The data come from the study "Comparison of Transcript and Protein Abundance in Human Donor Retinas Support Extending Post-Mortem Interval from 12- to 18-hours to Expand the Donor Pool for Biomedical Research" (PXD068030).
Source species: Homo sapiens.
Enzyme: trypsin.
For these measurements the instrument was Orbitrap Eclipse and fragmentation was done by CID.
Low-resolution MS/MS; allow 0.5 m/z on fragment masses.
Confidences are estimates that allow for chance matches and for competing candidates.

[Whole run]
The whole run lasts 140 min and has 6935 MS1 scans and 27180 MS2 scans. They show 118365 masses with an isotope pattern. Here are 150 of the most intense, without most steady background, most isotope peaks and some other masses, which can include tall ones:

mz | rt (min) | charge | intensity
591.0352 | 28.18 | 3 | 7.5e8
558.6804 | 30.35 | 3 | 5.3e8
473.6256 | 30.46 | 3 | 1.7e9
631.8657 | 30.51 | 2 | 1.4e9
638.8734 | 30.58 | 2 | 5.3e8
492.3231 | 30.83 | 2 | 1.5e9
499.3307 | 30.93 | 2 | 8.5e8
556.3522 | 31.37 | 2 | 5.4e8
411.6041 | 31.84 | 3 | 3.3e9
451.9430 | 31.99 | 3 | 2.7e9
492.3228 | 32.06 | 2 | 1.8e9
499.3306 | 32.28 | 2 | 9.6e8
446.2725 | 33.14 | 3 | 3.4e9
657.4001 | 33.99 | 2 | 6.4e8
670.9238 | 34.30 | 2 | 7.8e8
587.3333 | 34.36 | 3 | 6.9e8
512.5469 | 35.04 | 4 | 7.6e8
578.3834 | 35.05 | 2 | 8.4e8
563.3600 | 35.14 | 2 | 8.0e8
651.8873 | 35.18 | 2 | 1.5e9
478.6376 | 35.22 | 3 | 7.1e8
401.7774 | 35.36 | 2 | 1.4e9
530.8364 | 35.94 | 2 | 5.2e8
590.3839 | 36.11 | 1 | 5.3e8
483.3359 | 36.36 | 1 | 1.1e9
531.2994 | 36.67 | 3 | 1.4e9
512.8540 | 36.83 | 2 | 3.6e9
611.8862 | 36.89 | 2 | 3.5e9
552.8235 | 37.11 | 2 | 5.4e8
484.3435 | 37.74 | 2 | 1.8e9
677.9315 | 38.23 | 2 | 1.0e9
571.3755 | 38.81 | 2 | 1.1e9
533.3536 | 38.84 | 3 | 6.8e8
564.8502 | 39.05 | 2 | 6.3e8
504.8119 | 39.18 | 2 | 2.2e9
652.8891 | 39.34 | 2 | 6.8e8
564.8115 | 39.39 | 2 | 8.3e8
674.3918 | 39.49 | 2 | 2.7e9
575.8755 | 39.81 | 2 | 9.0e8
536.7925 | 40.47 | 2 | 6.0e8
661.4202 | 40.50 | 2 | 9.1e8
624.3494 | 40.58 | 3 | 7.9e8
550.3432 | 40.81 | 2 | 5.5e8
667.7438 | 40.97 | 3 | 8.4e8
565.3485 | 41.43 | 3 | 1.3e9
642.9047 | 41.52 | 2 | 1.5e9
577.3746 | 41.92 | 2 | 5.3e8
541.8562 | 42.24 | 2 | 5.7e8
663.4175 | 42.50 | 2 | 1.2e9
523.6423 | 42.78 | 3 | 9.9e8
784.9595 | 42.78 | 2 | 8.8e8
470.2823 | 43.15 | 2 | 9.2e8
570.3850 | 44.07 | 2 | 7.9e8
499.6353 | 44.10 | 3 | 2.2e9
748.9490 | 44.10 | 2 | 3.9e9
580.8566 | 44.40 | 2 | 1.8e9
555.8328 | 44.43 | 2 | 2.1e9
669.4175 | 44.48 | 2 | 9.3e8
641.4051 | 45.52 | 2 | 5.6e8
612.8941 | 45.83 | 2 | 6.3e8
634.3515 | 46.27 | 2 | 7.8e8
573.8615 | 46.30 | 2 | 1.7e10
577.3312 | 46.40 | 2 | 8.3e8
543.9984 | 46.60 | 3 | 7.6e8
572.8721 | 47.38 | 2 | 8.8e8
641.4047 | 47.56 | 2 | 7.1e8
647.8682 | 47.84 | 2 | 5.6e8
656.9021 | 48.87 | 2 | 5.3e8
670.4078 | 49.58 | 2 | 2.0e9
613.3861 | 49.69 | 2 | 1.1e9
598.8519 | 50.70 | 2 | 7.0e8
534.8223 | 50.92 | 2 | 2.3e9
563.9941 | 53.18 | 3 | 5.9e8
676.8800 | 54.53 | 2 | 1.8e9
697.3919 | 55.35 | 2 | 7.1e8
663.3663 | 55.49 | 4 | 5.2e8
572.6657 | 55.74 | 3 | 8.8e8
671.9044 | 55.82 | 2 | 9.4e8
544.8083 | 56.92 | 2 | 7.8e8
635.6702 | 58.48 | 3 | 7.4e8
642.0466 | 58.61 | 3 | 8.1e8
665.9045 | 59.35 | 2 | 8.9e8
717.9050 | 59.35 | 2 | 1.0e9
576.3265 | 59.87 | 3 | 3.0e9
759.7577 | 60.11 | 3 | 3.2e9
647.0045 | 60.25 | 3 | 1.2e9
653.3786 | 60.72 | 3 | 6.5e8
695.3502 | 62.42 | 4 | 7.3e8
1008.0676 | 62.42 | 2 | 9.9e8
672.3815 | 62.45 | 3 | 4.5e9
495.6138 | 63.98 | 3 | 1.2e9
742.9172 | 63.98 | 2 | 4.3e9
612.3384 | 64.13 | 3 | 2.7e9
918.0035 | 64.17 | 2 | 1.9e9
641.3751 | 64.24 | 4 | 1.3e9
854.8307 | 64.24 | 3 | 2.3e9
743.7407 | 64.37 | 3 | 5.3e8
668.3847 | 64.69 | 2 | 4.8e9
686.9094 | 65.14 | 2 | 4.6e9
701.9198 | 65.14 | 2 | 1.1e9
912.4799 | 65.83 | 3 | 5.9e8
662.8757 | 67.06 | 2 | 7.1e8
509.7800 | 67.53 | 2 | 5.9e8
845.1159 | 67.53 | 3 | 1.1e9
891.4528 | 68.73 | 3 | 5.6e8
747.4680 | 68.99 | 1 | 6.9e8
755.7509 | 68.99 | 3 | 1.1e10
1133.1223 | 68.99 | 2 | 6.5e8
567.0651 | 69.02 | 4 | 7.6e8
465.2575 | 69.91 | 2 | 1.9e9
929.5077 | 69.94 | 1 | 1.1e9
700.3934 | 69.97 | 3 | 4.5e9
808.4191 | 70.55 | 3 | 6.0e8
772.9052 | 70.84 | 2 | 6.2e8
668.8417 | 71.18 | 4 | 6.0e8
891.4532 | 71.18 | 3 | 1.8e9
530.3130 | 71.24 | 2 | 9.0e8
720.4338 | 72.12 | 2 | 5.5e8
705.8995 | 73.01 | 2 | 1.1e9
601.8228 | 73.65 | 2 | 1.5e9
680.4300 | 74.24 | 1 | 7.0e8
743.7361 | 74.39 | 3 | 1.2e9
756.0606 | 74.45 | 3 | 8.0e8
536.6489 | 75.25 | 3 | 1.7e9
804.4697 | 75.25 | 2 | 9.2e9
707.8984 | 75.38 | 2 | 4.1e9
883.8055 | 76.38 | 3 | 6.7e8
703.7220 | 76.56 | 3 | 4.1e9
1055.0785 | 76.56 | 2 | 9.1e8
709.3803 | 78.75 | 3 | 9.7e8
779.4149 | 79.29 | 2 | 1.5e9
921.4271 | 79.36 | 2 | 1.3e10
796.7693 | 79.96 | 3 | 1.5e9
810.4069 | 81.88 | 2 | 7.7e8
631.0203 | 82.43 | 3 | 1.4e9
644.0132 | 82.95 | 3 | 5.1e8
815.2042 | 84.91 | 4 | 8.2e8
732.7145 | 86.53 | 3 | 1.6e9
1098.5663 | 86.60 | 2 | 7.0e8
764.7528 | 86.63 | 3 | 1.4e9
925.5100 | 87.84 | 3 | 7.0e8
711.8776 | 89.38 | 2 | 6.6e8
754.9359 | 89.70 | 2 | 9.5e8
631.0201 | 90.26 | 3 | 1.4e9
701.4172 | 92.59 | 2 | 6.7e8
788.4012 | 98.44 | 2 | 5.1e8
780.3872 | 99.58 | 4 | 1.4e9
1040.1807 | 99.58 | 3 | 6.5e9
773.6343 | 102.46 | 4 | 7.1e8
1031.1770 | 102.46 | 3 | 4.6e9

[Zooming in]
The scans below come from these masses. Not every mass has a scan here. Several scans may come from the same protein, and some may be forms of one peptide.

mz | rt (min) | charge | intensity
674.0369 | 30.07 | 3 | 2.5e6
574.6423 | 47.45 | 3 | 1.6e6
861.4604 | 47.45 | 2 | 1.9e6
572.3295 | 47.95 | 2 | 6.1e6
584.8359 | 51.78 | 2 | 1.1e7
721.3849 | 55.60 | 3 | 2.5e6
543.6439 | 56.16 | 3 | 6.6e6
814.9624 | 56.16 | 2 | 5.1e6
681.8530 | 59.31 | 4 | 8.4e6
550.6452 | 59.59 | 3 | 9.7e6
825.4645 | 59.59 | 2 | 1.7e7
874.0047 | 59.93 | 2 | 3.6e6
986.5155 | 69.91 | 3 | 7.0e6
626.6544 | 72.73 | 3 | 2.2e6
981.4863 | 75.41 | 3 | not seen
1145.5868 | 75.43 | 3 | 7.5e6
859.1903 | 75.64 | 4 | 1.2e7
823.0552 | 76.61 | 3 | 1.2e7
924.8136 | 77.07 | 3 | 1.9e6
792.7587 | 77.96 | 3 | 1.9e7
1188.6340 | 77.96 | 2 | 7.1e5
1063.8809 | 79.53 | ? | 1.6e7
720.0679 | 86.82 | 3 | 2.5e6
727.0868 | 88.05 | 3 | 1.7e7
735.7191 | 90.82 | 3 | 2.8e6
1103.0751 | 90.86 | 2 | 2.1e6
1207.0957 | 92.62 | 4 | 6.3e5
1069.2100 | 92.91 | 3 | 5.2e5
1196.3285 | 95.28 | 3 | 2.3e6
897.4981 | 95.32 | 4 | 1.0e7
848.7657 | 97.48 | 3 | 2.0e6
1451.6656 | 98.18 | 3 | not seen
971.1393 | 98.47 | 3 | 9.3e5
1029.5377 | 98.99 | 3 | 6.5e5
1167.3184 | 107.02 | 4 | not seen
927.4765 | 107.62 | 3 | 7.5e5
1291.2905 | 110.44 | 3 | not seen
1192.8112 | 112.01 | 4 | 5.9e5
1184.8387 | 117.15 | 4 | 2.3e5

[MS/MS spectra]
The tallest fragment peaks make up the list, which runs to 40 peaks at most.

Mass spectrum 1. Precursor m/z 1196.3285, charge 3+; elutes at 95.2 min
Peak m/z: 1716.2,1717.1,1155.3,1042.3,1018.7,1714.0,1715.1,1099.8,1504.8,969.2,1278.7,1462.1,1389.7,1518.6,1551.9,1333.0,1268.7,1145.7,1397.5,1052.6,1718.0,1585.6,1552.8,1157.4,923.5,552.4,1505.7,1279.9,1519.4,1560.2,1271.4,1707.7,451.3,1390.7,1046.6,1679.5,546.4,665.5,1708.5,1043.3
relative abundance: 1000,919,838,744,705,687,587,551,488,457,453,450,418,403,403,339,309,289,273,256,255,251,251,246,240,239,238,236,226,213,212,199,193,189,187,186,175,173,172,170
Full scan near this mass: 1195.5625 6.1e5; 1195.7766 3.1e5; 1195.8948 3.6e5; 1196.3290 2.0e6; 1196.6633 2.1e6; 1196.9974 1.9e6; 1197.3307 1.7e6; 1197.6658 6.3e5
Rank 1: (+304.21)-LQIQC(+57.02)VVEDDK(+304.21)VGTDLLEEEITK(+304.21) (99%)
From: Elongation factor 1-delta (EEF1D, P29692)
Fragment annotation:
y1+: 451.3
b2+: 546.4
y2+: 552.4
y3+: 665.5
y5+: 923.5
b11++: 969.2
b12++: 1018.7
y13++: 1042.3
b6+: 1046.6
y6+: 1052.6
y14++: 1099.8
b7+: 1145.7
b15++: 1155.3
y15++: 1157.4
y17++: 1271.4
y8+: 1278.7
y8+ isotope: 1279.9
b18++: 1333.0
b9+: 1389.7
b9+ isotope: 1390.7
b19++: 1397.5
b20++: 1462.1
b10+: 1504.8
b10+ isotope: 1505.7
b21++: 1518.6
y11+: 1551.9
y11+ isotope: 1552.8
y22++: 1585.6

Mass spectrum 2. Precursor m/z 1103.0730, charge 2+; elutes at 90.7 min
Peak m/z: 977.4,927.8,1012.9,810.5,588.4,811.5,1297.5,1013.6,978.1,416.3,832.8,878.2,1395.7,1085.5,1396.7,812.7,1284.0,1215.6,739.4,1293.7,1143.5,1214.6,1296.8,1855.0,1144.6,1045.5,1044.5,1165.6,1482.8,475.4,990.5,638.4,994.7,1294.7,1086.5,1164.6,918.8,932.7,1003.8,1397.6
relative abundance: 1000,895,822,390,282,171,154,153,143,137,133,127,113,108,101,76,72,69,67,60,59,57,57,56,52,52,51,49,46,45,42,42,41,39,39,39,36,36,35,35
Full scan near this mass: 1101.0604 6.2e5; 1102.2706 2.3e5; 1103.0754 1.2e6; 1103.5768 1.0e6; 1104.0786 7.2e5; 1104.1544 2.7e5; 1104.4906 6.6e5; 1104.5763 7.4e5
Rank 1: (+304.21)-GIYTAPSGLESTC(+57.02)LVVAY (90%)
From: ER membrane protein complex subunit 1 (EMC1, Q8N766)
Fragment annotation:
b2+: 475.4
b3+: 638.4
b4+: 739.4
b5+: 810.5
b5+ isotope: 811.5
b7+: 994.7
b9+: 1164.6
b10+: 1293.7
b10+ isotope: 1294.7
y13+: 1395.7
y13+ isotope: 1396.7

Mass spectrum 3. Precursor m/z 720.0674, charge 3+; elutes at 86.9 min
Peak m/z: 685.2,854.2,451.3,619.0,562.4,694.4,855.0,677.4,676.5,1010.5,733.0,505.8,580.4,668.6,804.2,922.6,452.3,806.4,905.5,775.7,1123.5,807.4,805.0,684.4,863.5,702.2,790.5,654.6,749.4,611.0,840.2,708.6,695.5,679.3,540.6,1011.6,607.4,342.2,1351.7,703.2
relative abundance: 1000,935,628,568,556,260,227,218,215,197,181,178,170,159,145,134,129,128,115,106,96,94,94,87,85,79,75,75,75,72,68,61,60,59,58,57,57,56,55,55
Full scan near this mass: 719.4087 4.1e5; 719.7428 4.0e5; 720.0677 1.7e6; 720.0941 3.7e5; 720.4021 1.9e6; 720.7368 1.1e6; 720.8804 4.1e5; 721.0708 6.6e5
Rank 1: (+304.21)-EGDTVGFLLDLNEK(+304.21) (99%)
From: RING finger and SPRY domain-containing protein 1 (RSPRY1, Q96DX4)
Fragment annotation:
y1+: 451.3
y1+ isotope: 452.3
b7++: 505.8
b8++: 562.4
y2+: 580.4
b9++: 619.0
b10++ or y3-H2O+: 676.5
a4+: 679.3
y3+: 694.4
y3+ isotope: 695.5
b11++: 733.0
y4-NH3+: 790.5
b5+: 806.4
y13-H2O++ or b13++: 854.2
b6+: 863.5
y5-NH3+: 905.5
y5+: 922.6
b7+: 1010.5
b7+ isotope: 1011.6
b8+: 1123.5
b10+: 1351.7

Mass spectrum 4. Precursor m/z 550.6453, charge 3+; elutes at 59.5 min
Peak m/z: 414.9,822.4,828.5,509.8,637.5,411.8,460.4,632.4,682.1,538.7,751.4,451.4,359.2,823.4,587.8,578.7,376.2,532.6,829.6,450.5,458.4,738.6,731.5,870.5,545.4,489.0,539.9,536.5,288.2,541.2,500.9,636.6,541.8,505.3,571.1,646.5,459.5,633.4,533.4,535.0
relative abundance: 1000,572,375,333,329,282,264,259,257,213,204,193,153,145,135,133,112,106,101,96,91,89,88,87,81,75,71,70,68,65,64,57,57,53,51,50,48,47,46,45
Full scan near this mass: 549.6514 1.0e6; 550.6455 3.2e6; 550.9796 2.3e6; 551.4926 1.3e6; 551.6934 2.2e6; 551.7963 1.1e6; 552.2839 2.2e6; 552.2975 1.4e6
Rank 1: (+304.21)-VTMDAPVSSVALR (99%)
From: Regucalcin (RGN, Q15493)
Fragment annotation:
y2+: 288.2
y3+: 359.2
b4++ or a1+: 376.2
b5++: 411.8
y8++: 414.9
y9++: 450.5
b6-H2O++: 451.4
y4+: 458.4
b6++: 460.4
b7-H2O++: 500.9
b2+: 505.3
b7++: 509.8
y5+: 545.4
b9-H2O++: 587.8
y6+: 632.4
y6+ isotope: 633.4
b10-H2O++: 637.5
b10++: 646.5
b11++: 682.1
y7+: 731.5
b12++: 738.6
b4+: 751.4
b5+: 822.4
b5+ isotope: 823.4
y8+: 828.5
y8+ isotope: 829.6

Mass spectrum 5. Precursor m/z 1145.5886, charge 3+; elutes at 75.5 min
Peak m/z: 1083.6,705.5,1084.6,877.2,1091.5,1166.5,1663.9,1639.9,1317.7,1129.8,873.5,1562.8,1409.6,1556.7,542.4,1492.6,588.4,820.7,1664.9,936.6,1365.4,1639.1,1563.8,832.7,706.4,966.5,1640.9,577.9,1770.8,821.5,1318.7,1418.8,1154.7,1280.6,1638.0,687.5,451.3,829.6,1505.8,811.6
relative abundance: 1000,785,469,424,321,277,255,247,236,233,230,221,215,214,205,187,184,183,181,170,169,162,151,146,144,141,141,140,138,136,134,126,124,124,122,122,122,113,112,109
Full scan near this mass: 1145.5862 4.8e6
Rank 1: (+304.21)-VEGDTC(+57.02)SLNEFTITGSTYAPIGEVHK(+304.21) selected as M+1 (99%)
From: Sarcoplasmic/endoplasmic reticulum calcium ATPase 2 (ATP2A2, P16615)
Fragment annotation:
y1+: 451.3
y7++: 542.4
y8++: 577.9
y2+: 588.4
y3+: 687.5
b4+: 705.5
b4+ isotope: 706.4
b12++: 829.6
y13++: 832.7
y5+: 873.5
b13-H2O++ or y21+++: 877.2
b14++: 936.6
b6+: 966.5
y7+: 1083.6
y7+ isotope: 1084.6
y8+: 1154.7
b8+: 1166.5
b9+: 1280.6
y9+: 1317.7
y9+ isotope: 1318.7
y22++ or b23-H2O++: 1365.4
b10+: 1409.6
y10+: 1418.8
b25++: 1492.6
y11+: 1505.8
b11+: 1556.7
y12+: 1562.8
y12+ isotope: 1563.8
y13+: 1663.9
y13+ isotope: 1664.9
b13+: 1770.8

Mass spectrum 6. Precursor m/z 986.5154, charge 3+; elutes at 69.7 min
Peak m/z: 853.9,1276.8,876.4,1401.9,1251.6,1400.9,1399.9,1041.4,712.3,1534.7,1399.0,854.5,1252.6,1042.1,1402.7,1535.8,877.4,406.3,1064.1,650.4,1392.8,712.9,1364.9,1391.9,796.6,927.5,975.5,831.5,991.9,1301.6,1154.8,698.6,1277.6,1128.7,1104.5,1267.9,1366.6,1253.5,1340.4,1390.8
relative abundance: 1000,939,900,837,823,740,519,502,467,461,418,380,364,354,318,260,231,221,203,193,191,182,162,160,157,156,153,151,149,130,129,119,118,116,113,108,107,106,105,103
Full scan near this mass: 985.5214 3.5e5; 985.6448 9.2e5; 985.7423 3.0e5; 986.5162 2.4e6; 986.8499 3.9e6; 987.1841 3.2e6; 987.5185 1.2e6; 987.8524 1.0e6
Rank 1: (+304.21)-TPAQEC(+57.02)K(+304.21)PADFEVPETFLNR (99%)
From: Nucleolar protein 9 (NOP9, Q86U38)
Fragment annotation:
b1+: 406.3
y5+: 650.4
b7++: 712.3
b9++: 796.6
b5+: 831.5
b10++: 853.9
y7+: 876.4
y7+ isotope: 877.4
b11++: 927.5
y8+: 975.5
b12++: 991.9
b13++: 1041.4
y15++: 1064.1
y9+: 1104.5
y16++: 1128.7
b15++: 1154.8
y10+: 1251.6
y10+ isotope: 1252.6
y19++: 1276.8
y11+: 1366.6
y13+: 1534.7
y13+ isotope: 1535.8

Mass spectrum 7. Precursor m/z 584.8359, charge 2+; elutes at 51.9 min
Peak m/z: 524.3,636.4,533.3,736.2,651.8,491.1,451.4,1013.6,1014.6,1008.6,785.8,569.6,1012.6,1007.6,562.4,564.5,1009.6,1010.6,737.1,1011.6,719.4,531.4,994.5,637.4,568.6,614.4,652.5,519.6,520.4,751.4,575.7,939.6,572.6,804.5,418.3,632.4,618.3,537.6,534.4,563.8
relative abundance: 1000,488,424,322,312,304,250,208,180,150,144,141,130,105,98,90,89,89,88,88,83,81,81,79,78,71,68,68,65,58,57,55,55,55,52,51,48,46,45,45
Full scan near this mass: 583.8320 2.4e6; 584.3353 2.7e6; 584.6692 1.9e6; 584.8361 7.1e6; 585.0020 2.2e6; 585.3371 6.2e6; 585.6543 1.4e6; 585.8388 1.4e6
Rank 1: (+304.21)-LDVSFQR (95%)
From: Lysophospholipase D GDPD1 (GDPD1, Q8N9F7)
Fragment annotation:
b1+: 418.3
b2+: 533.3
b2+ isotope: 534.4
b3-H2O+: 614.4
y5-H2O+: 618.3
b3+: 632.4
y5+: 636.4
y5+ isotope: 637.4
b4+: 719.4
y6+: 751.4
b6+: 994.5

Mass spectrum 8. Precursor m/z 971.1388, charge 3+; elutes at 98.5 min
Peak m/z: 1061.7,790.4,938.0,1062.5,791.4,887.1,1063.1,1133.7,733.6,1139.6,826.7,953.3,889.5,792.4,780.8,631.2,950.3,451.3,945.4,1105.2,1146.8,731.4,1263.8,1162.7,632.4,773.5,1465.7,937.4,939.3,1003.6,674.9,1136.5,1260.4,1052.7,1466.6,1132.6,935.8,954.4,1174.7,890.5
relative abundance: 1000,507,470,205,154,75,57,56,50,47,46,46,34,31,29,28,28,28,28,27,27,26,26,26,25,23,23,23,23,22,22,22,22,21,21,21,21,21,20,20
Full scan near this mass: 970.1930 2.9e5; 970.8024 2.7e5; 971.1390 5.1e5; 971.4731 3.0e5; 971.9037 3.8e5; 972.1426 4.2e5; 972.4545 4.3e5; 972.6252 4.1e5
Rank 1: (+304.21)-EEC(+57.02)NLWTEVWQENVPGSFGGIR (90%)
From: Proteasome adapter and scaffold protein ECM29 (ECPAS, Q5VYK3)
Fragment annotation:
y8+: 790.4
y8+ isotope: 791.4
y9+: 889.5
y9+ isotope: 890.5
b5+: 950.3
y10+: 1003.6
b14-H2O++: 1052.7
b14++: 1061.7
y11+: 1132.6
b6+: 1136.5
y12+: 1260.4
b9+: 1465.7
b9+ isotope: 1466.6

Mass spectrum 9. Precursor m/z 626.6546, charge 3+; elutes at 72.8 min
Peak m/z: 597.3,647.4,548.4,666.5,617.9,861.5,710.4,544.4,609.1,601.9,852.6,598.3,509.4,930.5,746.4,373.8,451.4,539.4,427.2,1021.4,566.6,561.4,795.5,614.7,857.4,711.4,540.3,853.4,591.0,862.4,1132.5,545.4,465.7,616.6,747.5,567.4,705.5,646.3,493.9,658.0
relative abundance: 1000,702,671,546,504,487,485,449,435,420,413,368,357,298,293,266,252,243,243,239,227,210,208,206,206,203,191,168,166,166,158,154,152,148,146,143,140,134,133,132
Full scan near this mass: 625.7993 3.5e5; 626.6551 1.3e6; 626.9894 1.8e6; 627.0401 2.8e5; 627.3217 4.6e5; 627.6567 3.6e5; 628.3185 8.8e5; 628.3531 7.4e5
Rank 1: (+304.21)-LNDVDC(+57.02)FLGLHDR (99%)
From: Importin-7 (IPO7, O95373)
Fragment annotation:
b4++: 373.8
y3+: 427.2
y8++: 509.4
y9++: 566.6
y5+: 597.3
y5+ isotope: 598.3
y10++: 616.6
b3+: 647.4
y6+: 710.4
y6+ isotope: 711.4
b4+: 746.4
b4+ isotope: 747.5
b12++: 852.6
y7+: 857.4
b5+: 861.5
b5+ isotope: 862.4
b6+: 1021.4
y9+: 1132.5

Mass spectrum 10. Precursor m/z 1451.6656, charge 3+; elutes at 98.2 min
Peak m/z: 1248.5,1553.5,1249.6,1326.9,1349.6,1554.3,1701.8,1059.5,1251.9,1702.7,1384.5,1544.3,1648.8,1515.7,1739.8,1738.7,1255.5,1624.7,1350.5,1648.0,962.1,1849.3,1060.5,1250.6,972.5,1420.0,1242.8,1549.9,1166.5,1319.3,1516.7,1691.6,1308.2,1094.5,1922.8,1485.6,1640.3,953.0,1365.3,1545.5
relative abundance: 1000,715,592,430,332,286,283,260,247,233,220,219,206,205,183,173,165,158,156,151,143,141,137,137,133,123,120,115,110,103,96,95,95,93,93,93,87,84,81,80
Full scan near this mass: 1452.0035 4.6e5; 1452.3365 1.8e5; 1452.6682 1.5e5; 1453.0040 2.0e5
Rank 1: (+304.21)-TDSSNYSPVEMWN(+0.98)GGC(+57.02)QIVALNFQTPGPEMDVYQGR (75%)
From: Isoform 2 of 1-phosphatidylinositol 4,5-bisphosphate phosphodiesterase delta-1 (PLCD1, P51178-2) (or a close relative), if the peptide is right
Fragment annotation:
y17++: 962.1
b6+: 972.5
b7+: 1059.5
b7+ isotope: 1060.5
y9+: 1094.5
b18++: 1166.5
y11+: 1248.5
y11+ isotope: 1249.6
b20++: 1251.9
b9+: 1255.5
b21++: 1308.2
y24++: 1326.9
y12+: 1349.6
y12+ isotope: 1350.5
b22++: 1365.3
b10+: 1384.5
y25++: 1420.0
y26++: 1485.6
b11+: 1515.7
b11+ isotope: 1516.7
b25-H2O++: 1544.3
y27++: 1549.9
b25++: 1553.5
y14+: 1624.7
y29++: 1648.0
y30++: 1691.6
b12+: 1701.8
b12+ isotope: 1702.7
y15+: 1738.7
y15+ isotope: 1739.8
y17+: 1922.8

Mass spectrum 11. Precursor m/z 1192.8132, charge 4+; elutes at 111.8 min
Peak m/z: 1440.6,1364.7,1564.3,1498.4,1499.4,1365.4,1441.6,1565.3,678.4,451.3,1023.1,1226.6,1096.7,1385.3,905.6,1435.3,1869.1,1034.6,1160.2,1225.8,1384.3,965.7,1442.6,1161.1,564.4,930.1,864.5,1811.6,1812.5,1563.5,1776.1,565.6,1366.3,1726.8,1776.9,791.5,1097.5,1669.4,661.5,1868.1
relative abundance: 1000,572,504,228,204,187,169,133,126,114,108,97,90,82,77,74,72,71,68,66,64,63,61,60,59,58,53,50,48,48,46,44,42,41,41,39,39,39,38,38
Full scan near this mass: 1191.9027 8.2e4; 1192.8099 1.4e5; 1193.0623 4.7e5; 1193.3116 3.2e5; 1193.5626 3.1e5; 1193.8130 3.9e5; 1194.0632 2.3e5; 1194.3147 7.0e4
Rank 1: (+304.21)-EESSSSDEDDRGEMADFGAMGC(+57.02)VDIMPLDVALENLNLK(+304.21) (99%)
From: E3 ubiquitin-protein ligase KCMF1 (KCMF1, Q9P0J7)
Fragment annotation:
y1+: 451.3
y2+: 564.4
y3-NH3+: 661.5
y3+: 678.4
y4+: 791.5
b13++: 864.5
y5+: 905.6
b14++: 930.1
b15++: 965.7
b16++: 1023.1
y6+: 1034.6
b17++: 1096.7
b23++: 1384.3
b25++: 1498.4
b26++: 1563.5
b30++: 1776.1
b31++: 1811.6
b32++: 1868.1
y14-H2O+: 1869.1

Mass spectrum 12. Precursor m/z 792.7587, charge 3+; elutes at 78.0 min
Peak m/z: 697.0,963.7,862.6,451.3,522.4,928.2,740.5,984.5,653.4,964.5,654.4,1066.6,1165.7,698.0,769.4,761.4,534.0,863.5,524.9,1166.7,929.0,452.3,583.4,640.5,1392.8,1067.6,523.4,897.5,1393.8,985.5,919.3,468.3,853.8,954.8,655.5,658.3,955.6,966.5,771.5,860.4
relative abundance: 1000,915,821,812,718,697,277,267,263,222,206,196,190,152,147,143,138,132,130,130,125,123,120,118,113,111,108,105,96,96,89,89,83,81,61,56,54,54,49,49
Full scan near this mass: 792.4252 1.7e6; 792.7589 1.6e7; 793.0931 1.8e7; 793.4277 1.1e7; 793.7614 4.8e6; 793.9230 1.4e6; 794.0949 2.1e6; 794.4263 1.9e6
Rank 1: (+304.21)-YSVDPSIVNISDEMAK(+304.21) (99%)
From: Isoform 6 of Sodium bicarbonate cotransporter 3 (SLC4A7, Q9Y6M7-6) (or a close relative)
Fragment annotation:
y1+: 451.3
y1+ isotope: 452.3
b1+: 468.3
y2+: 522.4
y2+ isotope: 523.4
b7++: 534.0
b8++: 583.4
b9++: 640.5
y3+: 653.4
b10++: 697.0
b11++: 740.5
b4+: 769.4
b13++: 862.6
y5+: 897.5
b14++: 928.2
b15++: 963.7
y6-H2O+: 966.5
y6+: 984.5
y6+ isotope: 985.5
b7+: 1066.6
b7+ isotope: 1067.6
b8+: 1165.7
b8+ isotope: 1166.7
b10+: 1392.8
b10+ isotope: 1393.8

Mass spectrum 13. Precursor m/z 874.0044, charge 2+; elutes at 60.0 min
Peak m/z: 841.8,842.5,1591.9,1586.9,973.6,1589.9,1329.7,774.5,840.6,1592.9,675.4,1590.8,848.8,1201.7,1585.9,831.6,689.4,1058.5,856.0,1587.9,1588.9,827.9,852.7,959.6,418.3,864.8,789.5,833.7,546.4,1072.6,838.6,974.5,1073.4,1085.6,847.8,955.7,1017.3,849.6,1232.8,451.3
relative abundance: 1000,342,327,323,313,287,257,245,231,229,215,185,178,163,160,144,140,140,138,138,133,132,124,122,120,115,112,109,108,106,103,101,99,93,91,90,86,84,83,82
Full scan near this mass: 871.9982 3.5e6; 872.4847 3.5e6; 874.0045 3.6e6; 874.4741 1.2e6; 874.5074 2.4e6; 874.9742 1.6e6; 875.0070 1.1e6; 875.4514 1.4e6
Rank 1: (+304.21)-LQEVGQVSVSLQR (99%)
From: Integrin alpha-V (ITGAV, P06756)
Fragment annotation:
b1+: 418.3
b2+: 546.4
b3+: 675.4
y6+: 689.4
b4+: 774.5
b5+: 831.6
b6+: 959.6
y9+: 973.6
y9+ isotope: 974.5
b7+: 1058.5
y10+: 1072.6
y11+: 1201.7
y12+: 1329.7

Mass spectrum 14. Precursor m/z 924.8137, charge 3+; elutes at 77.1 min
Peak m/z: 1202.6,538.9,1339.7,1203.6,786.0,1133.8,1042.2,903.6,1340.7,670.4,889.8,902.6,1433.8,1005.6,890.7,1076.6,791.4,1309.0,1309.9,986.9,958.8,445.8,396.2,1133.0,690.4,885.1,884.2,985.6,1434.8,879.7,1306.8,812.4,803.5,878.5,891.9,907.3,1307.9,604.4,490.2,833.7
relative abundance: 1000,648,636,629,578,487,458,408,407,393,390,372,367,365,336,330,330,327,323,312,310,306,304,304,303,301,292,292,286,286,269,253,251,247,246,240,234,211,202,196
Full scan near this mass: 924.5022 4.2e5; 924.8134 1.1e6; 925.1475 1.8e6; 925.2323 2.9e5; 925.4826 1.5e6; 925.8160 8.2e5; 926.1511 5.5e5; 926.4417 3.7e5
Rank 1: (+304.21)-GTAEGAVDAMLLHGQDVITVSNGGR (90%)
From: ER membrane protein complex subunit 1 (EMC1, Q8N766)
Fragment annotation:
y5+: 490.2
b10++: 604.4
y13++: 670.4
y7+: 690.4
b13++: 786.0
b6+: 791.4
y8+: 803.5
b15++: 878.5
y9+: 902.6
b17++: 985.6
b8+: 1005.6
b18++: 1042.2
b9+: 1076.6
y12+: 1202.6
y12+ isotope: 1203.6
y13+: 1339.7
y13+ isotope: 1340.7
b12+: 1433.8
b12+ isotope: 1434.8

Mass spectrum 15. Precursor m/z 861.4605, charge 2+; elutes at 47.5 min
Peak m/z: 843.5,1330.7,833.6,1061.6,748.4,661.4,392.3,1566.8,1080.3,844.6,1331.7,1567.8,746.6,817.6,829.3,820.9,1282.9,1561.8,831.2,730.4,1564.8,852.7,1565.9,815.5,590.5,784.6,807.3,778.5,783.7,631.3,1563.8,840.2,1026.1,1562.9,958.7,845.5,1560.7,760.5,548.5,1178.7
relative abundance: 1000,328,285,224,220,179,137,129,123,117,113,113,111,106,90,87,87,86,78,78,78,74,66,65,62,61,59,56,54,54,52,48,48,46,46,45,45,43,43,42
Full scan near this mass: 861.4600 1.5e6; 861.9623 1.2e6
Rank 1: (+304.21)-SPTAPSVFSPTGNR (98%)
From: Negative elongation factor A (NELFA, Q9H3P2)
Fragment annotation:
b1+: 392.3
b3+: 590.5
y6+: 631.3
b4+: 661.4
a5+: 730.4
y7-H2O+: 760.5
y7+: 778.5
a6+: 817.6
b6+: 845.5
parent-H2O++: 852.7
y10+: 1061.6
b9+: 1178.7
y13+: 1330.7
y13+ isotope: 1331.7

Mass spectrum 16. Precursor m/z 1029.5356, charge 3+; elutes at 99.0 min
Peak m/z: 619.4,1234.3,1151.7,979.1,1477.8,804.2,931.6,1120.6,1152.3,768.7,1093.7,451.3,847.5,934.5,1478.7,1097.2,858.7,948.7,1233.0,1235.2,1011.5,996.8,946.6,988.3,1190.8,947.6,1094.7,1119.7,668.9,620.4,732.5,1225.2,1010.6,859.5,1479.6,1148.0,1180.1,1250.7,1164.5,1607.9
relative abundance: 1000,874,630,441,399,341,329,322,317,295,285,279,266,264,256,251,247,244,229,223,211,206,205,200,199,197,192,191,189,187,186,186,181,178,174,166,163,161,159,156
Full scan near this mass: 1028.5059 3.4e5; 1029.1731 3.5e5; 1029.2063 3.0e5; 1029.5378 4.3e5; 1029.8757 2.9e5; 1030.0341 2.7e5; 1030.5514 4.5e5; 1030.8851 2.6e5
Rank 1: (+304.21)-C(+57.02)GESPVWEEVSN(+0.98)SLLFVDIPAK(+304.21) selected as M+1 (85%)
From: Regucalcin (RGN, Q15493)
Fragment annotation:
y1+: 451.3
y3+: 619.4
y3+ isotope: 620.4
y4+: 732.5
y5+: 847.5
b14-H2O++: 931.6
b6+: 934.5
y6+: 946.6
b15-H2O++: 988.3
y7+: 1093.7
y7+ isotope: 1094.7
b7+: 1120.6
b19-H2O++: 1225.2
b19++: 1234.3
b10+: 1477.8
b10+ isotope: 1478.7

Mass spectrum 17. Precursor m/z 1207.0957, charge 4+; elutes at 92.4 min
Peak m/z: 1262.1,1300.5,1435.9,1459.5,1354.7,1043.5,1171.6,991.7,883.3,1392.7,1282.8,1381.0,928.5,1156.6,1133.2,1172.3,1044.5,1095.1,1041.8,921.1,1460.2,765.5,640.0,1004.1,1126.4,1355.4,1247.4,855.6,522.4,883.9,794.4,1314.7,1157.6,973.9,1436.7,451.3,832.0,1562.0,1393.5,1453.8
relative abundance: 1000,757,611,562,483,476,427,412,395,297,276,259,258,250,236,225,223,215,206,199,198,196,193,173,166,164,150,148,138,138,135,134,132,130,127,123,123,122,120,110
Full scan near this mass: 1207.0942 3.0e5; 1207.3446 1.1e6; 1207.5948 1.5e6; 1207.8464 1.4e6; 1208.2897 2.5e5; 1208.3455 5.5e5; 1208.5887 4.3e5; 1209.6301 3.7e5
Rank 1: (+304.21)-DDK(+304.21)PVN(+0.98)C(+57.02)HQYDGLVELATIC(+57.02)ALC(+57.02)NDSALDYNEAK(+304.21) (70%); or (+304.21)-DDK(+304.21)PVNC(+57.02)HQ(+0.98)YDGLVELATIC(+57.02)ALC(+57.02)NDSALDYNEAK(+304.21) (10%); or (+304.21)-DDK(+304.21)PVNC(+57.02)HQYDGLVELATIC(+57.02)ALC(+57.02)N(+0.98)DSALDYNEAK(+304.21) (5%)
From: Sarcoplasmic/endoplasmic reticulum calcium ATPase 2 (ATP2A2, P16615)
Fragment annotation, assuming the first:
y1+: 451.3
y2+: 522.4
b6++: 640.0
y4+: 765.5
b17+++: 855.6
y5+: 928.5
b11++: 991.7
b21+++: 1004.1
b22+++: 1041.8
y6+: 1043.5
y6+ isotope: 1044.5
b23+++: 1095.1
b14++: 1126.4
b24+++: 1133.2
y7+: 1156.6
y7+ isotope: 1157.6
b25+++: 1171.6
b16++: 1247.4
b17++: 1282.8
y9+: 1314.7
b30+++: 1354.7
b33+++: 1459.5
y25++ or b22++: 1562.0

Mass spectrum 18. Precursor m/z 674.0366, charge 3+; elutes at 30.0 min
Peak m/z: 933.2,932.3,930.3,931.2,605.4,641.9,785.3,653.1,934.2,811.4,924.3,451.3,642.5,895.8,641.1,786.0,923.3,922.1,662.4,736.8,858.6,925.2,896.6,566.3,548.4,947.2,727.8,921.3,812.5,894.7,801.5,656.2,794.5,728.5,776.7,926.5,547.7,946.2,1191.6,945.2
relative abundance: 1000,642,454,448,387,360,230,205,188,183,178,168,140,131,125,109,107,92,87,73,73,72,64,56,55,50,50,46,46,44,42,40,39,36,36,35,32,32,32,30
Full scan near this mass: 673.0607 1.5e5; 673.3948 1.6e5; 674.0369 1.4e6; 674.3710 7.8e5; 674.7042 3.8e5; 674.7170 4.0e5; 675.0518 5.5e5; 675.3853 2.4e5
Rank 1: (+304.21)-NENK(+304.21)DNMDK(+304.21) (99%)
From: Heat shock 70 kDa protein 4L (HSPA4L, O95757)
Fragment annotation:
y1+: 451.3
y2+: 566.3
b5++: 605.4
b3+ or b6++: 662.4
y7++: 736.8
b8++: 785.3
y4-NH3+: 794.5
y8++: 801.5
y4+: 811.4
y4+ isotope: 812.5
y5+: 926.5
b5-H2O+: 1191.6

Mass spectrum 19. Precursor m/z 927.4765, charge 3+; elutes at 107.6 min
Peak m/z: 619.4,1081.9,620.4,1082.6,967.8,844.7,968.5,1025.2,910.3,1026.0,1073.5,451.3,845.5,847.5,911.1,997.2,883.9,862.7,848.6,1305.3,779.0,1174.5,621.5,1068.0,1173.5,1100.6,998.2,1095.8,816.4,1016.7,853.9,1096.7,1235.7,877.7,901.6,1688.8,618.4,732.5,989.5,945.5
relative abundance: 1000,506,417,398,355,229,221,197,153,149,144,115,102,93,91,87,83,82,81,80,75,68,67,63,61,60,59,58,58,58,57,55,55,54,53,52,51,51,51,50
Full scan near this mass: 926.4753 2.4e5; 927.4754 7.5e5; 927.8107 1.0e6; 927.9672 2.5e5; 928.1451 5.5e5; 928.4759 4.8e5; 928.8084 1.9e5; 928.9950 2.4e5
Rank 1: C(+57.02)GESPVWEEVSNSLLFVDIPAK(+304.21) (90%)
From: Regucalcin (RGN, Q15493)
Fragment annotation:
y1+: 451.3
y3+: 619.4
y3+ isotope: 620.4
y4+: 732.5
b14-H2O++: 779.0
b7+: 816.4
b15++: 844.7
y5+: 847.5
y13++: 853.9
b8+: 945.5
b17++: 967.8
b18++: 1025.2
b19++: 1081.9
b10+: 1173.5
y18++: 1174.5

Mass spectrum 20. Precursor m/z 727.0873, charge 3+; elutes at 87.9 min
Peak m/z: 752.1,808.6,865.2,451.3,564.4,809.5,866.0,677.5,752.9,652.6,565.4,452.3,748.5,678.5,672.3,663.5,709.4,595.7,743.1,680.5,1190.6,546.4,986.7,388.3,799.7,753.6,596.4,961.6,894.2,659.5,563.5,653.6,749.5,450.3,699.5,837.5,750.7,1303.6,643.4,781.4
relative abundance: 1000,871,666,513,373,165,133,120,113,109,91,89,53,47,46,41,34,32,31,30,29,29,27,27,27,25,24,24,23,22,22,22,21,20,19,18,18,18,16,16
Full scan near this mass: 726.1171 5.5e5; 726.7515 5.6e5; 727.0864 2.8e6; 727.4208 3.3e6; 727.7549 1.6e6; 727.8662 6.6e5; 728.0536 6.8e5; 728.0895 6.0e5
Rank 1: (+304.21)-LGLQDDEDLQALLK(+304.21) (90%)
From: Isoform 2 of 1-phosphatidylinositol 4,5-bisphosphate phosphodiesterase delta-1 (PLCD1, P51178-2)
Fragment annotation:
y1+: 451.3
y1+ isotope: 452.3
y2-H2O+: 546.4
y2+: 564.4
y2+ isotope: 565.4
b9++: 652.6
y3-H2O+: 659.5
y3+: 677.5
y3+ isotope: 678.5
b11-H2O++: 743.1
y4+: 748.5
y4+ isotope: 749.5
b11++: 752.1
b12-H2O++: 799.7
b12++: 808.6
b13++: 865.2
b8+: 1190.6
b9+: 1303.6

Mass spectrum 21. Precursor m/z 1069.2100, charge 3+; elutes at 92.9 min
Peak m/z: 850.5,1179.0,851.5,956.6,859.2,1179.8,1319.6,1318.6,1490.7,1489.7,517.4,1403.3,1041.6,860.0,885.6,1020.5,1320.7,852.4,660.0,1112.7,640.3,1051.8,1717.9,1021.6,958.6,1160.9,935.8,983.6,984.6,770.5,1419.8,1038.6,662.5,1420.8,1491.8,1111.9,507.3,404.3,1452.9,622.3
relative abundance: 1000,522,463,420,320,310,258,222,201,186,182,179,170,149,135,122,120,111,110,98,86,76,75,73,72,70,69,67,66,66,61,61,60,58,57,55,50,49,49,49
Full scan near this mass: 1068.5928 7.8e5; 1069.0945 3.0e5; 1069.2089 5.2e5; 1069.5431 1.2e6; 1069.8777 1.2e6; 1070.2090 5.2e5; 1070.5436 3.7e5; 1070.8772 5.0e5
Rank 1: (+304.21)-SDPFVPPAASSEPLSTPWNELNYVGGR(+14.02) (25%); or (+304.21)-SDPFVPPAASSEPLSTPWNE(+14.02)LNYVGGR (10%)
From: A-kinase anchor protein 8 (AKAP8, O43823), if the peptide is right
Fragment annotation, assuming the first:
b2+: 507.3
y11++: 660.0
y6-NH3+: 662.5
b5+ or b14++: 850.5
y15++: 859.2
y22++: 1179.0
y11+: 1318.6
y12+: 1419.8
y12+ isotope: 1420.8
b12+: 1489.7
b12+ isotope: 1490.7

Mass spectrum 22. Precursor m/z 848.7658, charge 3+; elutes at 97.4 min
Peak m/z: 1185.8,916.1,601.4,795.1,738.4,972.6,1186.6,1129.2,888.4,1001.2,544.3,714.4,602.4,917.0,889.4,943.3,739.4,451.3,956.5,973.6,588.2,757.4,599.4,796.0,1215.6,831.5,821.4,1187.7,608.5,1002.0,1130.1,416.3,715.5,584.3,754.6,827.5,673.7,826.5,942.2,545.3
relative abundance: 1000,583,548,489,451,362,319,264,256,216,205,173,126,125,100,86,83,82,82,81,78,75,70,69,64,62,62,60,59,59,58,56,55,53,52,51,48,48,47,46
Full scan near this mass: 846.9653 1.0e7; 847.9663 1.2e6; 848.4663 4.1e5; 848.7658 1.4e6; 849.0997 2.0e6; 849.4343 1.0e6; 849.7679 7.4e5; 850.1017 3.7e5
Rank 1: (+304.21)-TMGYMPTEMELIELGQQIR (99%)
From: Calcium-binding protein 5 (CABP5, Q9NP86)
Fragment annotation:
y3+: 416.3
y4+: 544.3
y4+ isotope: 545.3
y5-NH3+: 584.3
y5+: 601.4
y5+ isotope: 602.4
y6+: 714.4
y6+ isotope: 715.5
b10++: 738.4
b4+: 757.4
b11++: 795.1
y7-NH3+: 826.5
b5+: 888.4
b5+ isotope: 889.4
b13++: 916.1
y8+: 956.5
b14++: 972.6
b15++: 1001.2
b17++: 1129.2
b18++: 1185.8
b8+: 1215.6

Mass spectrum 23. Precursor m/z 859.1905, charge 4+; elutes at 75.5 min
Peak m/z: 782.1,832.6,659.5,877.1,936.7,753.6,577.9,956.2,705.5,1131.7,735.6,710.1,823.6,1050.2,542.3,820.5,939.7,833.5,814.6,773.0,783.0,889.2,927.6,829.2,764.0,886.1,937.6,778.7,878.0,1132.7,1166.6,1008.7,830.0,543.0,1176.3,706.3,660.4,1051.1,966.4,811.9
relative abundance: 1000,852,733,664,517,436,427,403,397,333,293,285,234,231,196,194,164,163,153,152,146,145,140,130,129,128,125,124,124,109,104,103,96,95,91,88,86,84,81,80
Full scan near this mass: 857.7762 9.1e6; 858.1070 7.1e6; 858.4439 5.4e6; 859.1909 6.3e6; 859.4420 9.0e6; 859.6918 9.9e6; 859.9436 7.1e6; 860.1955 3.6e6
Rank 1: (+304.21)-VEGDTC(+57.02)SLNEFTITGSTYAPIGEVHK(+304.21) (99%)
From: Sarcoplasmic/endoplasmic reticulum calcium ATPase 2 (ATP2A2, P16615)
Fragment annotation:
y7++: 542.3
y8++: 577.9
y9++: 659.5
b4+: 705.5
b4+ isotope: 706.3
y10++: 710.1
y11++: 753.6
y12++: 782.1
y20+++ or y13-H2O++: 823.6
y13++: 832.6
y21+++ or b13-H2O++: 877.1
b13++: 886.1
y14++: 889.2
b14-H2O++: 927.6
b14++: 936.7
y15++: 939.7
b15-H2O++: 956.2
b6+: 966.4
b16++: 1008.7
b17-H2O++: 1050.2
b18-H2O++: 1131.7
b8+: 1166.6
b19++: 1176.3

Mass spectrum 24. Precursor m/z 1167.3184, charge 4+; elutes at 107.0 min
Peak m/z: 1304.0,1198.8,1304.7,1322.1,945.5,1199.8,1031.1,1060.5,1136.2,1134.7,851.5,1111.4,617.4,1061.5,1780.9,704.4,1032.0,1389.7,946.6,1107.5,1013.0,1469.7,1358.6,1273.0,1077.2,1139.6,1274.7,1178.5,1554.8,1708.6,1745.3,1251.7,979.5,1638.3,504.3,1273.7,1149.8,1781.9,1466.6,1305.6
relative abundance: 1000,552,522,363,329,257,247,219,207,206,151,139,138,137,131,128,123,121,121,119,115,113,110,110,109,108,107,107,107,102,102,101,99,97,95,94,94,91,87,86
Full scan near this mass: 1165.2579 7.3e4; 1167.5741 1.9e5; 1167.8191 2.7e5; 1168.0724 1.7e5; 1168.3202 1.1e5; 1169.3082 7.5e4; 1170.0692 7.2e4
Rank 1: (+304.21)-EAAYNAITLPEEFHDFDQPLPDLDDIDVAQQFSLNQSR (90%)
From: Double-strand-break repair protein rad21 homolog (RAD21, O60216)
Fragment annotation:
y4+: 504.3
y5+: 617.4
y6+: 704.4
y7+: 851.5
y8+: 979.5
y18++: 1031.1
b16++: 1077.2
y9+: 1107.5
b17++: 1134.7
y20++: 1136.2
y29+++: 1139.6
y10+: 1178.5
b18++: 1198.8
b9+: 1251.7
b20++: 1304.0
y23-H2O++: 1322.1
b23++: 1466.6
b26++: 1638.3
y29++: 1708.6
b28++: 1745.3

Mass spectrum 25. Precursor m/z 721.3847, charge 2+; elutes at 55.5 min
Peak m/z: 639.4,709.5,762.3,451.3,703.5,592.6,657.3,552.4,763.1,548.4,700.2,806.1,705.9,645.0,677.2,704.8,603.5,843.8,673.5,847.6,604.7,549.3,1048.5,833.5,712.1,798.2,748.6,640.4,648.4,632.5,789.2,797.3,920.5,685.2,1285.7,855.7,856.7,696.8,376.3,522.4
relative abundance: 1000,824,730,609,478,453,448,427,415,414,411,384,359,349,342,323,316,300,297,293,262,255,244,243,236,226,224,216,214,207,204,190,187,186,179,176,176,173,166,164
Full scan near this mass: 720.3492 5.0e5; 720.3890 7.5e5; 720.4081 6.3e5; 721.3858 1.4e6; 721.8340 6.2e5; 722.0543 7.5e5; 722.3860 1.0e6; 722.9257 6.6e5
Rank 1: not identified

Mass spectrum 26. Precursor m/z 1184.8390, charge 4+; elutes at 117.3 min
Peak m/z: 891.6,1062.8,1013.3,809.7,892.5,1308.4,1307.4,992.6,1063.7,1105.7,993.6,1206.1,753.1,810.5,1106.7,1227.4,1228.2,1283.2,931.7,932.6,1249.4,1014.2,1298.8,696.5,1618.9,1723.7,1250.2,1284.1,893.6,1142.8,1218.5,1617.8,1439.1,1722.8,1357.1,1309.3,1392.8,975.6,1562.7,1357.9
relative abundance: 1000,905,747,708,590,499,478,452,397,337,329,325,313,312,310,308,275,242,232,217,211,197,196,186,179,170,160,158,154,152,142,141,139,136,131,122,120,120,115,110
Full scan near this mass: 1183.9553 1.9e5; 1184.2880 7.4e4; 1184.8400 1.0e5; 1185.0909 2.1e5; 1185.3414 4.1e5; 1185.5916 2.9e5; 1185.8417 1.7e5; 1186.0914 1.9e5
Rank 1: (+304.21)-C(+57.02)VGILQSEAELIDEYVC(+57.02)PQC(+57.02)QSTEDAMTVLTPLTEK(+304.21) (90%)
From: Nucleosome-remodeling factor subunit BPTF (BPTF, Q12830)
Fragment annotation:
b10++: 696.5
b11++: 753.1
b12++: 809.7
y5+: 891.6
y5+ isotope: 892.5
b14++: 931.7
b6+: 975.6
y6+: 992.6
y6+ isotope: 993.6
b7+ or b16++: 1062.8
y7+: 1105.7
b17++: 1142.8
y19++: 1227.4
y20++: 1307.4
y21++: 1357.1
b12+: 1617.8

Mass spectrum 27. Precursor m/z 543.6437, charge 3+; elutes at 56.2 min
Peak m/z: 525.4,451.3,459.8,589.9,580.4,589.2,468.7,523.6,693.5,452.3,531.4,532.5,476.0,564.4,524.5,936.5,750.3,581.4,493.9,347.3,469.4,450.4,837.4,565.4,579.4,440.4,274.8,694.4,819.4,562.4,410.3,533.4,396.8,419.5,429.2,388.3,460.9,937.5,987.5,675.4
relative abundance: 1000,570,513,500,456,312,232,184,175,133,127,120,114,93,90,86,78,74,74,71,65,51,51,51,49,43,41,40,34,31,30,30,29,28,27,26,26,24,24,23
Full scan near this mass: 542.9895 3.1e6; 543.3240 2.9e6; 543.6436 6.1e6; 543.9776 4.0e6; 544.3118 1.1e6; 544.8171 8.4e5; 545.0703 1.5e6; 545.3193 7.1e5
Rank 1: (+304.21)-C(+57.02)DAVSVLEK(+304.21) (99%)
From: Cytoplasmic dynein 1 light intermediate chain 2 (DYNC1LI2, O43237)
Fragment annotation:
y3++: 347.3
y4++: 396.8
b5-H2O++: 410.3
y5++: 440.4
y1+: 451.3
y1+ isotope: 452.3
b6-H2O++: 459.8
b6++: 468.7
b7++ or y7++: 525.4
y2+: 580.4
y2+ isotope: 581.4
b8++: 589.9
y3-H2O+: 675.4
y3+: 693.5
y3+ isotope: 694.4
b4+: 750.3
b5-H2O+: 819.4
b5+: 837.4
b6+: 936.5
b6+ isotope: 937.5

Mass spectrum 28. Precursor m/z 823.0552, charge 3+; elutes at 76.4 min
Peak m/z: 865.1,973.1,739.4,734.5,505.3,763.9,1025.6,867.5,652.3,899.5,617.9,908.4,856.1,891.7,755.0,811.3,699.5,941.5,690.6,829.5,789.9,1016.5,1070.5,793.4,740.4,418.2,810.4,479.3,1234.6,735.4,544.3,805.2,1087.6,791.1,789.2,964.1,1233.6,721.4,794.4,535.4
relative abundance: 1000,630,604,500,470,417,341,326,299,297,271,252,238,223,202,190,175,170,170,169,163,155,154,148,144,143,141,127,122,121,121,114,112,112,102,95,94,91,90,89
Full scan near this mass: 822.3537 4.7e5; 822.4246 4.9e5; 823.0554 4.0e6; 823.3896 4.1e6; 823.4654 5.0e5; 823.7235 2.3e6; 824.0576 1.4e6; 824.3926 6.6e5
Rank 1: (+304.21)-SSPGTPGQAFYEMASFSENR (99%)
From: Isoform 2 of 1-phosphatidylinositol 4,5-bisphosphate phosphodiesterase delta-1 (PLCD1, P51178-2) (or a close relative)
Fragment annotation:
y3+: 418.2
b2+: 479.3
y4+: 505.3
y5+: 652.3
b11-H2O++ or y11++: 690.6
b11++: 699.5
y6-H2O+: 721.4
b5+: 734.5
b5+ isotope: 735.4
y6+: 739.4
y6+ isotope: 740.4
b12-H2O++: 755.0
b12++: 763.9
y7-NH3+: 793.4
y7-NH3+ isotope: 794.4
y7+: 810.4
b13++: 829.5
b14-H2O++: 856.1
b14++: 865.1
y15++: 867.5
b15-H2O++: 899.5
b15++: 908.4
y8+: 941.5
b16-H2O++: 973.1
b8+: 1016.5
b17++: 1025.6
y9+: 1070.5
b9+: 1087.6
y10+: 1233.6
b10+: 1234.6

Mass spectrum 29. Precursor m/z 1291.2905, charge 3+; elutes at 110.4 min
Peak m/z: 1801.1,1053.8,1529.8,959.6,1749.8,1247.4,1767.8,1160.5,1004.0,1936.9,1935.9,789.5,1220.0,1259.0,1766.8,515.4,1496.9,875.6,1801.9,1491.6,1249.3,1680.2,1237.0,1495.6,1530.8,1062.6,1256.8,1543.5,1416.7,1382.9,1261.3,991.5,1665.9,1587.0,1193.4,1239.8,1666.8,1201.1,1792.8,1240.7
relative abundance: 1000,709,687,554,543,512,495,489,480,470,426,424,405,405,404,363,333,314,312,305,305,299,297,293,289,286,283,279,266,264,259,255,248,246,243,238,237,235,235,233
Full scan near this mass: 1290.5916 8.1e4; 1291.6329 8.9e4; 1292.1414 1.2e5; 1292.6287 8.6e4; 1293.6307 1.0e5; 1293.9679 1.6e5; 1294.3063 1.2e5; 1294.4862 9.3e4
Rank 1: (+304.21)-TAQAIFDDSYLGYSVAVGDFNGDGIDDFVSGVPR (90%)
From: Integrin alpha-V (ITGAV, P06756)
Fragment annotation:
y5+: 515.4
b5+: 789.5
y9+: 991.5
b16++: 1004.0
b17++: 1053.8
b21-H2O++: 1261.3
b10+: 1416.7
b11+: 1529.8
b11+ isotope: 1530.8
b13+: 1749.8
y17+: 1766.8
y17+ isotope: 1767.8
b32++: 1801.1
b15+: 1935.9

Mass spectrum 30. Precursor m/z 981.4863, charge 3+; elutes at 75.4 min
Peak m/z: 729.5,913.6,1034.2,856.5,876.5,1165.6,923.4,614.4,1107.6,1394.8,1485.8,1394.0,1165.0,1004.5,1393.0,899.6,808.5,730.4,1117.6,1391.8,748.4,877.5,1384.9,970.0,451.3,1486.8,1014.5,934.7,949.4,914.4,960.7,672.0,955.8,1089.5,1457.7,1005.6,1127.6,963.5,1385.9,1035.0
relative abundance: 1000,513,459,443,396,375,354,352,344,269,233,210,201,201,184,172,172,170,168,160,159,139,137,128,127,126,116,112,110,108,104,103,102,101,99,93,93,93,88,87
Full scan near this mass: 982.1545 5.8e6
Rank 1: (+304.21)-GRDDC(+57.02)GTFEDTGPLLQFDYK(+304.21) (99%)
From: Ribosomal RNA processing protein 1 homolog B (RRP1B, Q14684)
Fragment annotation:
y1+: 451.3
y2+: 614.4
b9++: 672.0
y3+: 729.5
b4+: 748.4
b12++: 808.5
y12-H2O++ or b13++: 856.5
y4+: 876.5
y4+ isotope: 877.5
b14++: 913.6
b15++: 970.0
y5+: 1004.5
y5+ isotope: 1005.6
b16++: 1034.2
y16-NH3++ or y16-H2O++: 1089.5
b17++: 1107.6
y6+: 1117.6
b18++: 1165.0
y9+: 1384.9
y9+ isotope: 1385.9
b10+: 1457.7
y10+: 1485.8
y10+ isotope: 1486.8

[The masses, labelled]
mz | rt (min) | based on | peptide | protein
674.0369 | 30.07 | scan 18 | (+304.21)-NENK(+304.21)DNMDK(+304.21) | HSPA4L
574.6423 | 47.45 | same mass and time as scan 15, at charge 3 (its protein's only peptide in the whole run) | (+304.21)-SPTAPSVFSPTGNR | NELFA (rests on one peptide)
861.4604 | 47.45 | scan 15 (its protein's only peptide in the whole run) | (+304.21)-SPTAPSVFSPTGNR | NELFA (rests on one peptide)
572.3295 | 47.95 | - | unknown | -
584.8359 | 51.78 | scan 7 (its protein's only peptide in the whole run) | (+304.21)-LDVSFQR | GDPD1 (rests on one peptide)
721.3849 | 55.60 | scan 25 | unknown | -
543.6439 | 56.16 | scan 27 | (+304.21)-C(+57.02)DAVSVLEK(+304.21) | DYNC1LI2
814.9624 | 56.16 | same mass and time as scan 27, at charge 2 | (+304.21)-C(+57.02)DAVSVLEK(+304.21) | DYNC1LI2
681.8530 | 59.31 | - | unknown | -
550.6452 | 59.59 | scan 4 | (+304.21)-VTMDAPVSSVALR | RGN
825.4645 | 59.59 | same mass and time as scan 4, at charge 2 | (+304.21)-VTMDAPVSSVALR | RGN
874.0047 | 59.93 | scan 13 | (+304.21)-LQEVGQVSVSLQR | ITGAV
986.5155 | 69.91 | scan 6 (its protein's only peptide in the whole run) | (+304.21)-TPAQEC(+57.02)K(+304.21)PADFEVPETFLNR | NOP9 (rests on one peptide)
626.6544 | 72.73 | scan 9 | (+304.21)-LNDVDC(+57.02)FLGLHDR | IPO7
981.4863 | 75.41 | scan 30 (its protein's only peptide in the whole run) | (+304.21)-GRDDC(+57.02)GTFEDTGPLLQFDYK(+304.21) | RRP1B (rests on one peptide)
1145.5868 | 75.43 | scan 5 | (+304.21)-VEGDTC(+57.02)SLNEFTITGSTYAPIGEVHK(+304.21) selected as M+1 | ATP2A2
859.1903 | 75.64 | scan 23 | (+304.21)-VEGDTC(+57.02)SLNEFTITGSTYAPIGEVHK(+304.21) | ATP2A2
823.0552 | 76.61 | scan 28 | (+304.21)-SSPGTPGQAFYEMASFSENR | PLCD1 (or a close relative)
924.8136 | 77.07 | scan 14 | (+304.21)-GTAEGAVDAMLLHGQDVITVSNGGR | EMC1
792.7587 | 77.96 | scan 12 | (+304.21)-YSVDPSIVNISDEMAK(+304.21) | SLC4A7 (or a close relative)
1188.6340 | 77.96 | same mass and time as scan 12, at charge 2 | (+304.21)-YSVDPSIVNISDEMAK(+304.21) | SLC4A7 (or a close relative)
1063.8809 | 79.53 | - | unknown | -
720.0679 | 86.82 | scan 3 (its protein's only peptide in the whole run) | (+304.21)-EGDTVGFLLDLNEK(+304.21) | RSPRY1 (rests on one peptide)
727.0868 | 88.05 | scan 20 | (+304.21)-LGLQDDEDLQALLK(+304.21) | PLCD1
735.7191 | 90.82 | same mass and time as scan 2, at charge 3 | (+304.21)-GIYTAPSGLESTC(+57.02)LVVAY | EMC1
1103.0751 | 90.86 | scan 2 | (+304.21)-GIYTAPSGLESTC(+57.02)LVVAY | EMC1
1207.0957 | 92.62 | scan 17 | (+304.21)-DDK(+304.21)PVN(+0.98)C(+57.02)HQYDGLVELATIC(+57.02)ALC(+57.02)NDSALDYNEAK(+304.21) (site uncertain) | ATP2A2
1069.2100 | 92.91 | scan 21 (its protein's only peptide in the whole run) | (+304.21)-SDPFVPPAASSEPLSTPWNELNYVGGR(+14.02) (only a guess) | AKAP8, if the peptide is right (rests on one peptide)
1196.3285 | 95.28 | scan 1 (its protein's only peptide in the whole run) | (+304.21)-LQIQC(+57.02)VVEDDK(+304.21)VGTDLLEEEITK(+304.21) | EEF1D (rests on one peptide)
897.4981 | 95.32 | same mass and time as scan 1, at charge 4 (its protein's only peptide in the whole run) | (+304.21)-LQIQC(+57.02)VVEDDK(+304.21)VGTDLLEEEITK(+304.21) | EEF1D (rests on one peptide)
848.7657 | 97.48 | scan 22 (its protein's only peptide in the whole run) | (+304.21)-TMGYMPTEMELIELGQQIR | CABP5 (rests on one peptide)
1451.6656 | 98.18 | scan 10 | (+304.21)-TDSSNYSPVEMWN(+0.98)GGC(+57.02)QIVALNFQTPGPEMDVYQGR (uncertain) | PLCD1 (or a close relative), if the peptide is right
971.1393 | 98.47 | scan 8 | (+304.21)-EEC(+57.02)NLWTEVWQENVPGSFGGIR | ECPAS
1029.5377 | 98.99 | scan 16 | (+304.21)-C(+57.02)GESPVWEEVSN(+0.98)SLLFVDIPAK(+304.21) selected as M+1 | RGN
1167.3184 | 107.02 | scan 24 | (+304.21)-EAAYNAITLPEEFHDFDQPLPDLDDIDVAQQFSLNQSR | RAD21
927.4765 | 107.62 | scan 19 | C(+57.02)GESPVWEEVSNSLLFVDIPAK(+304.21) | RGN
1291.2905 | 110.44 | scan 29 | (+304.21)-TAQAIFDDSYLGYSVAVGDFNGDGIDDFVSGVPR | ITGAV
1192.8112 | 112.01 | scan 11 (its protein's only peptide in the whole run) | (+304.21)-EESSSSDEDDRGEMADFGAMGC(+57.02)VDIMPLDVALENLNLK(+304.21) | KCMF1 (rests on one peptide)
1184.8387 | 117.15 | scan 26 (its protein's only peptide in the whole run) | (+304.21)-C(+57.02)VGILQSEAELIDEYVC(+57.02)PQC(+57.02)QSTEDAMTVLTPLTEK(+304.21) | BPTF (rests on one peptide)

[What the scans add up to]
- Scans 2 and 14: 2 peptides of ER membrane protein complex subunit 1 (EMC1, Q8N766). These scans cover residues 81-105 and 921-938 of its 993 residues.
- Scans 4, 16 and 19: 2 peptides of Regucalcin (RGN, Q15493). These scans cover residues 16-37 and 52-64 of its 299 residues.
- Scans 5, 17 and 23: 2 peptides of Sarcoplasmic/endoplasmic reticulum calcium ATPase 2 (ATP2A2, P16615). These scans cover residues 372-431 of its 1042 residues.
- Scans 13 and 29: 2 peptides of Integrin alpha-V (ITGAV, P06756). These scans cover residues 242-275 and 339-351 of its 1048 residues.
- Scans 20 and 28: 2 peptides of Isoform 2 of 1-phosphatidylinositol 4,5-bisphosphate phosphodiesterase delta-1 (PLCD1, P51178-2). These scans cover residues 32-45 and 529-548 of its 777 residues. 1 of the peptides could also come from a close relative. Scan 10 may belong here too.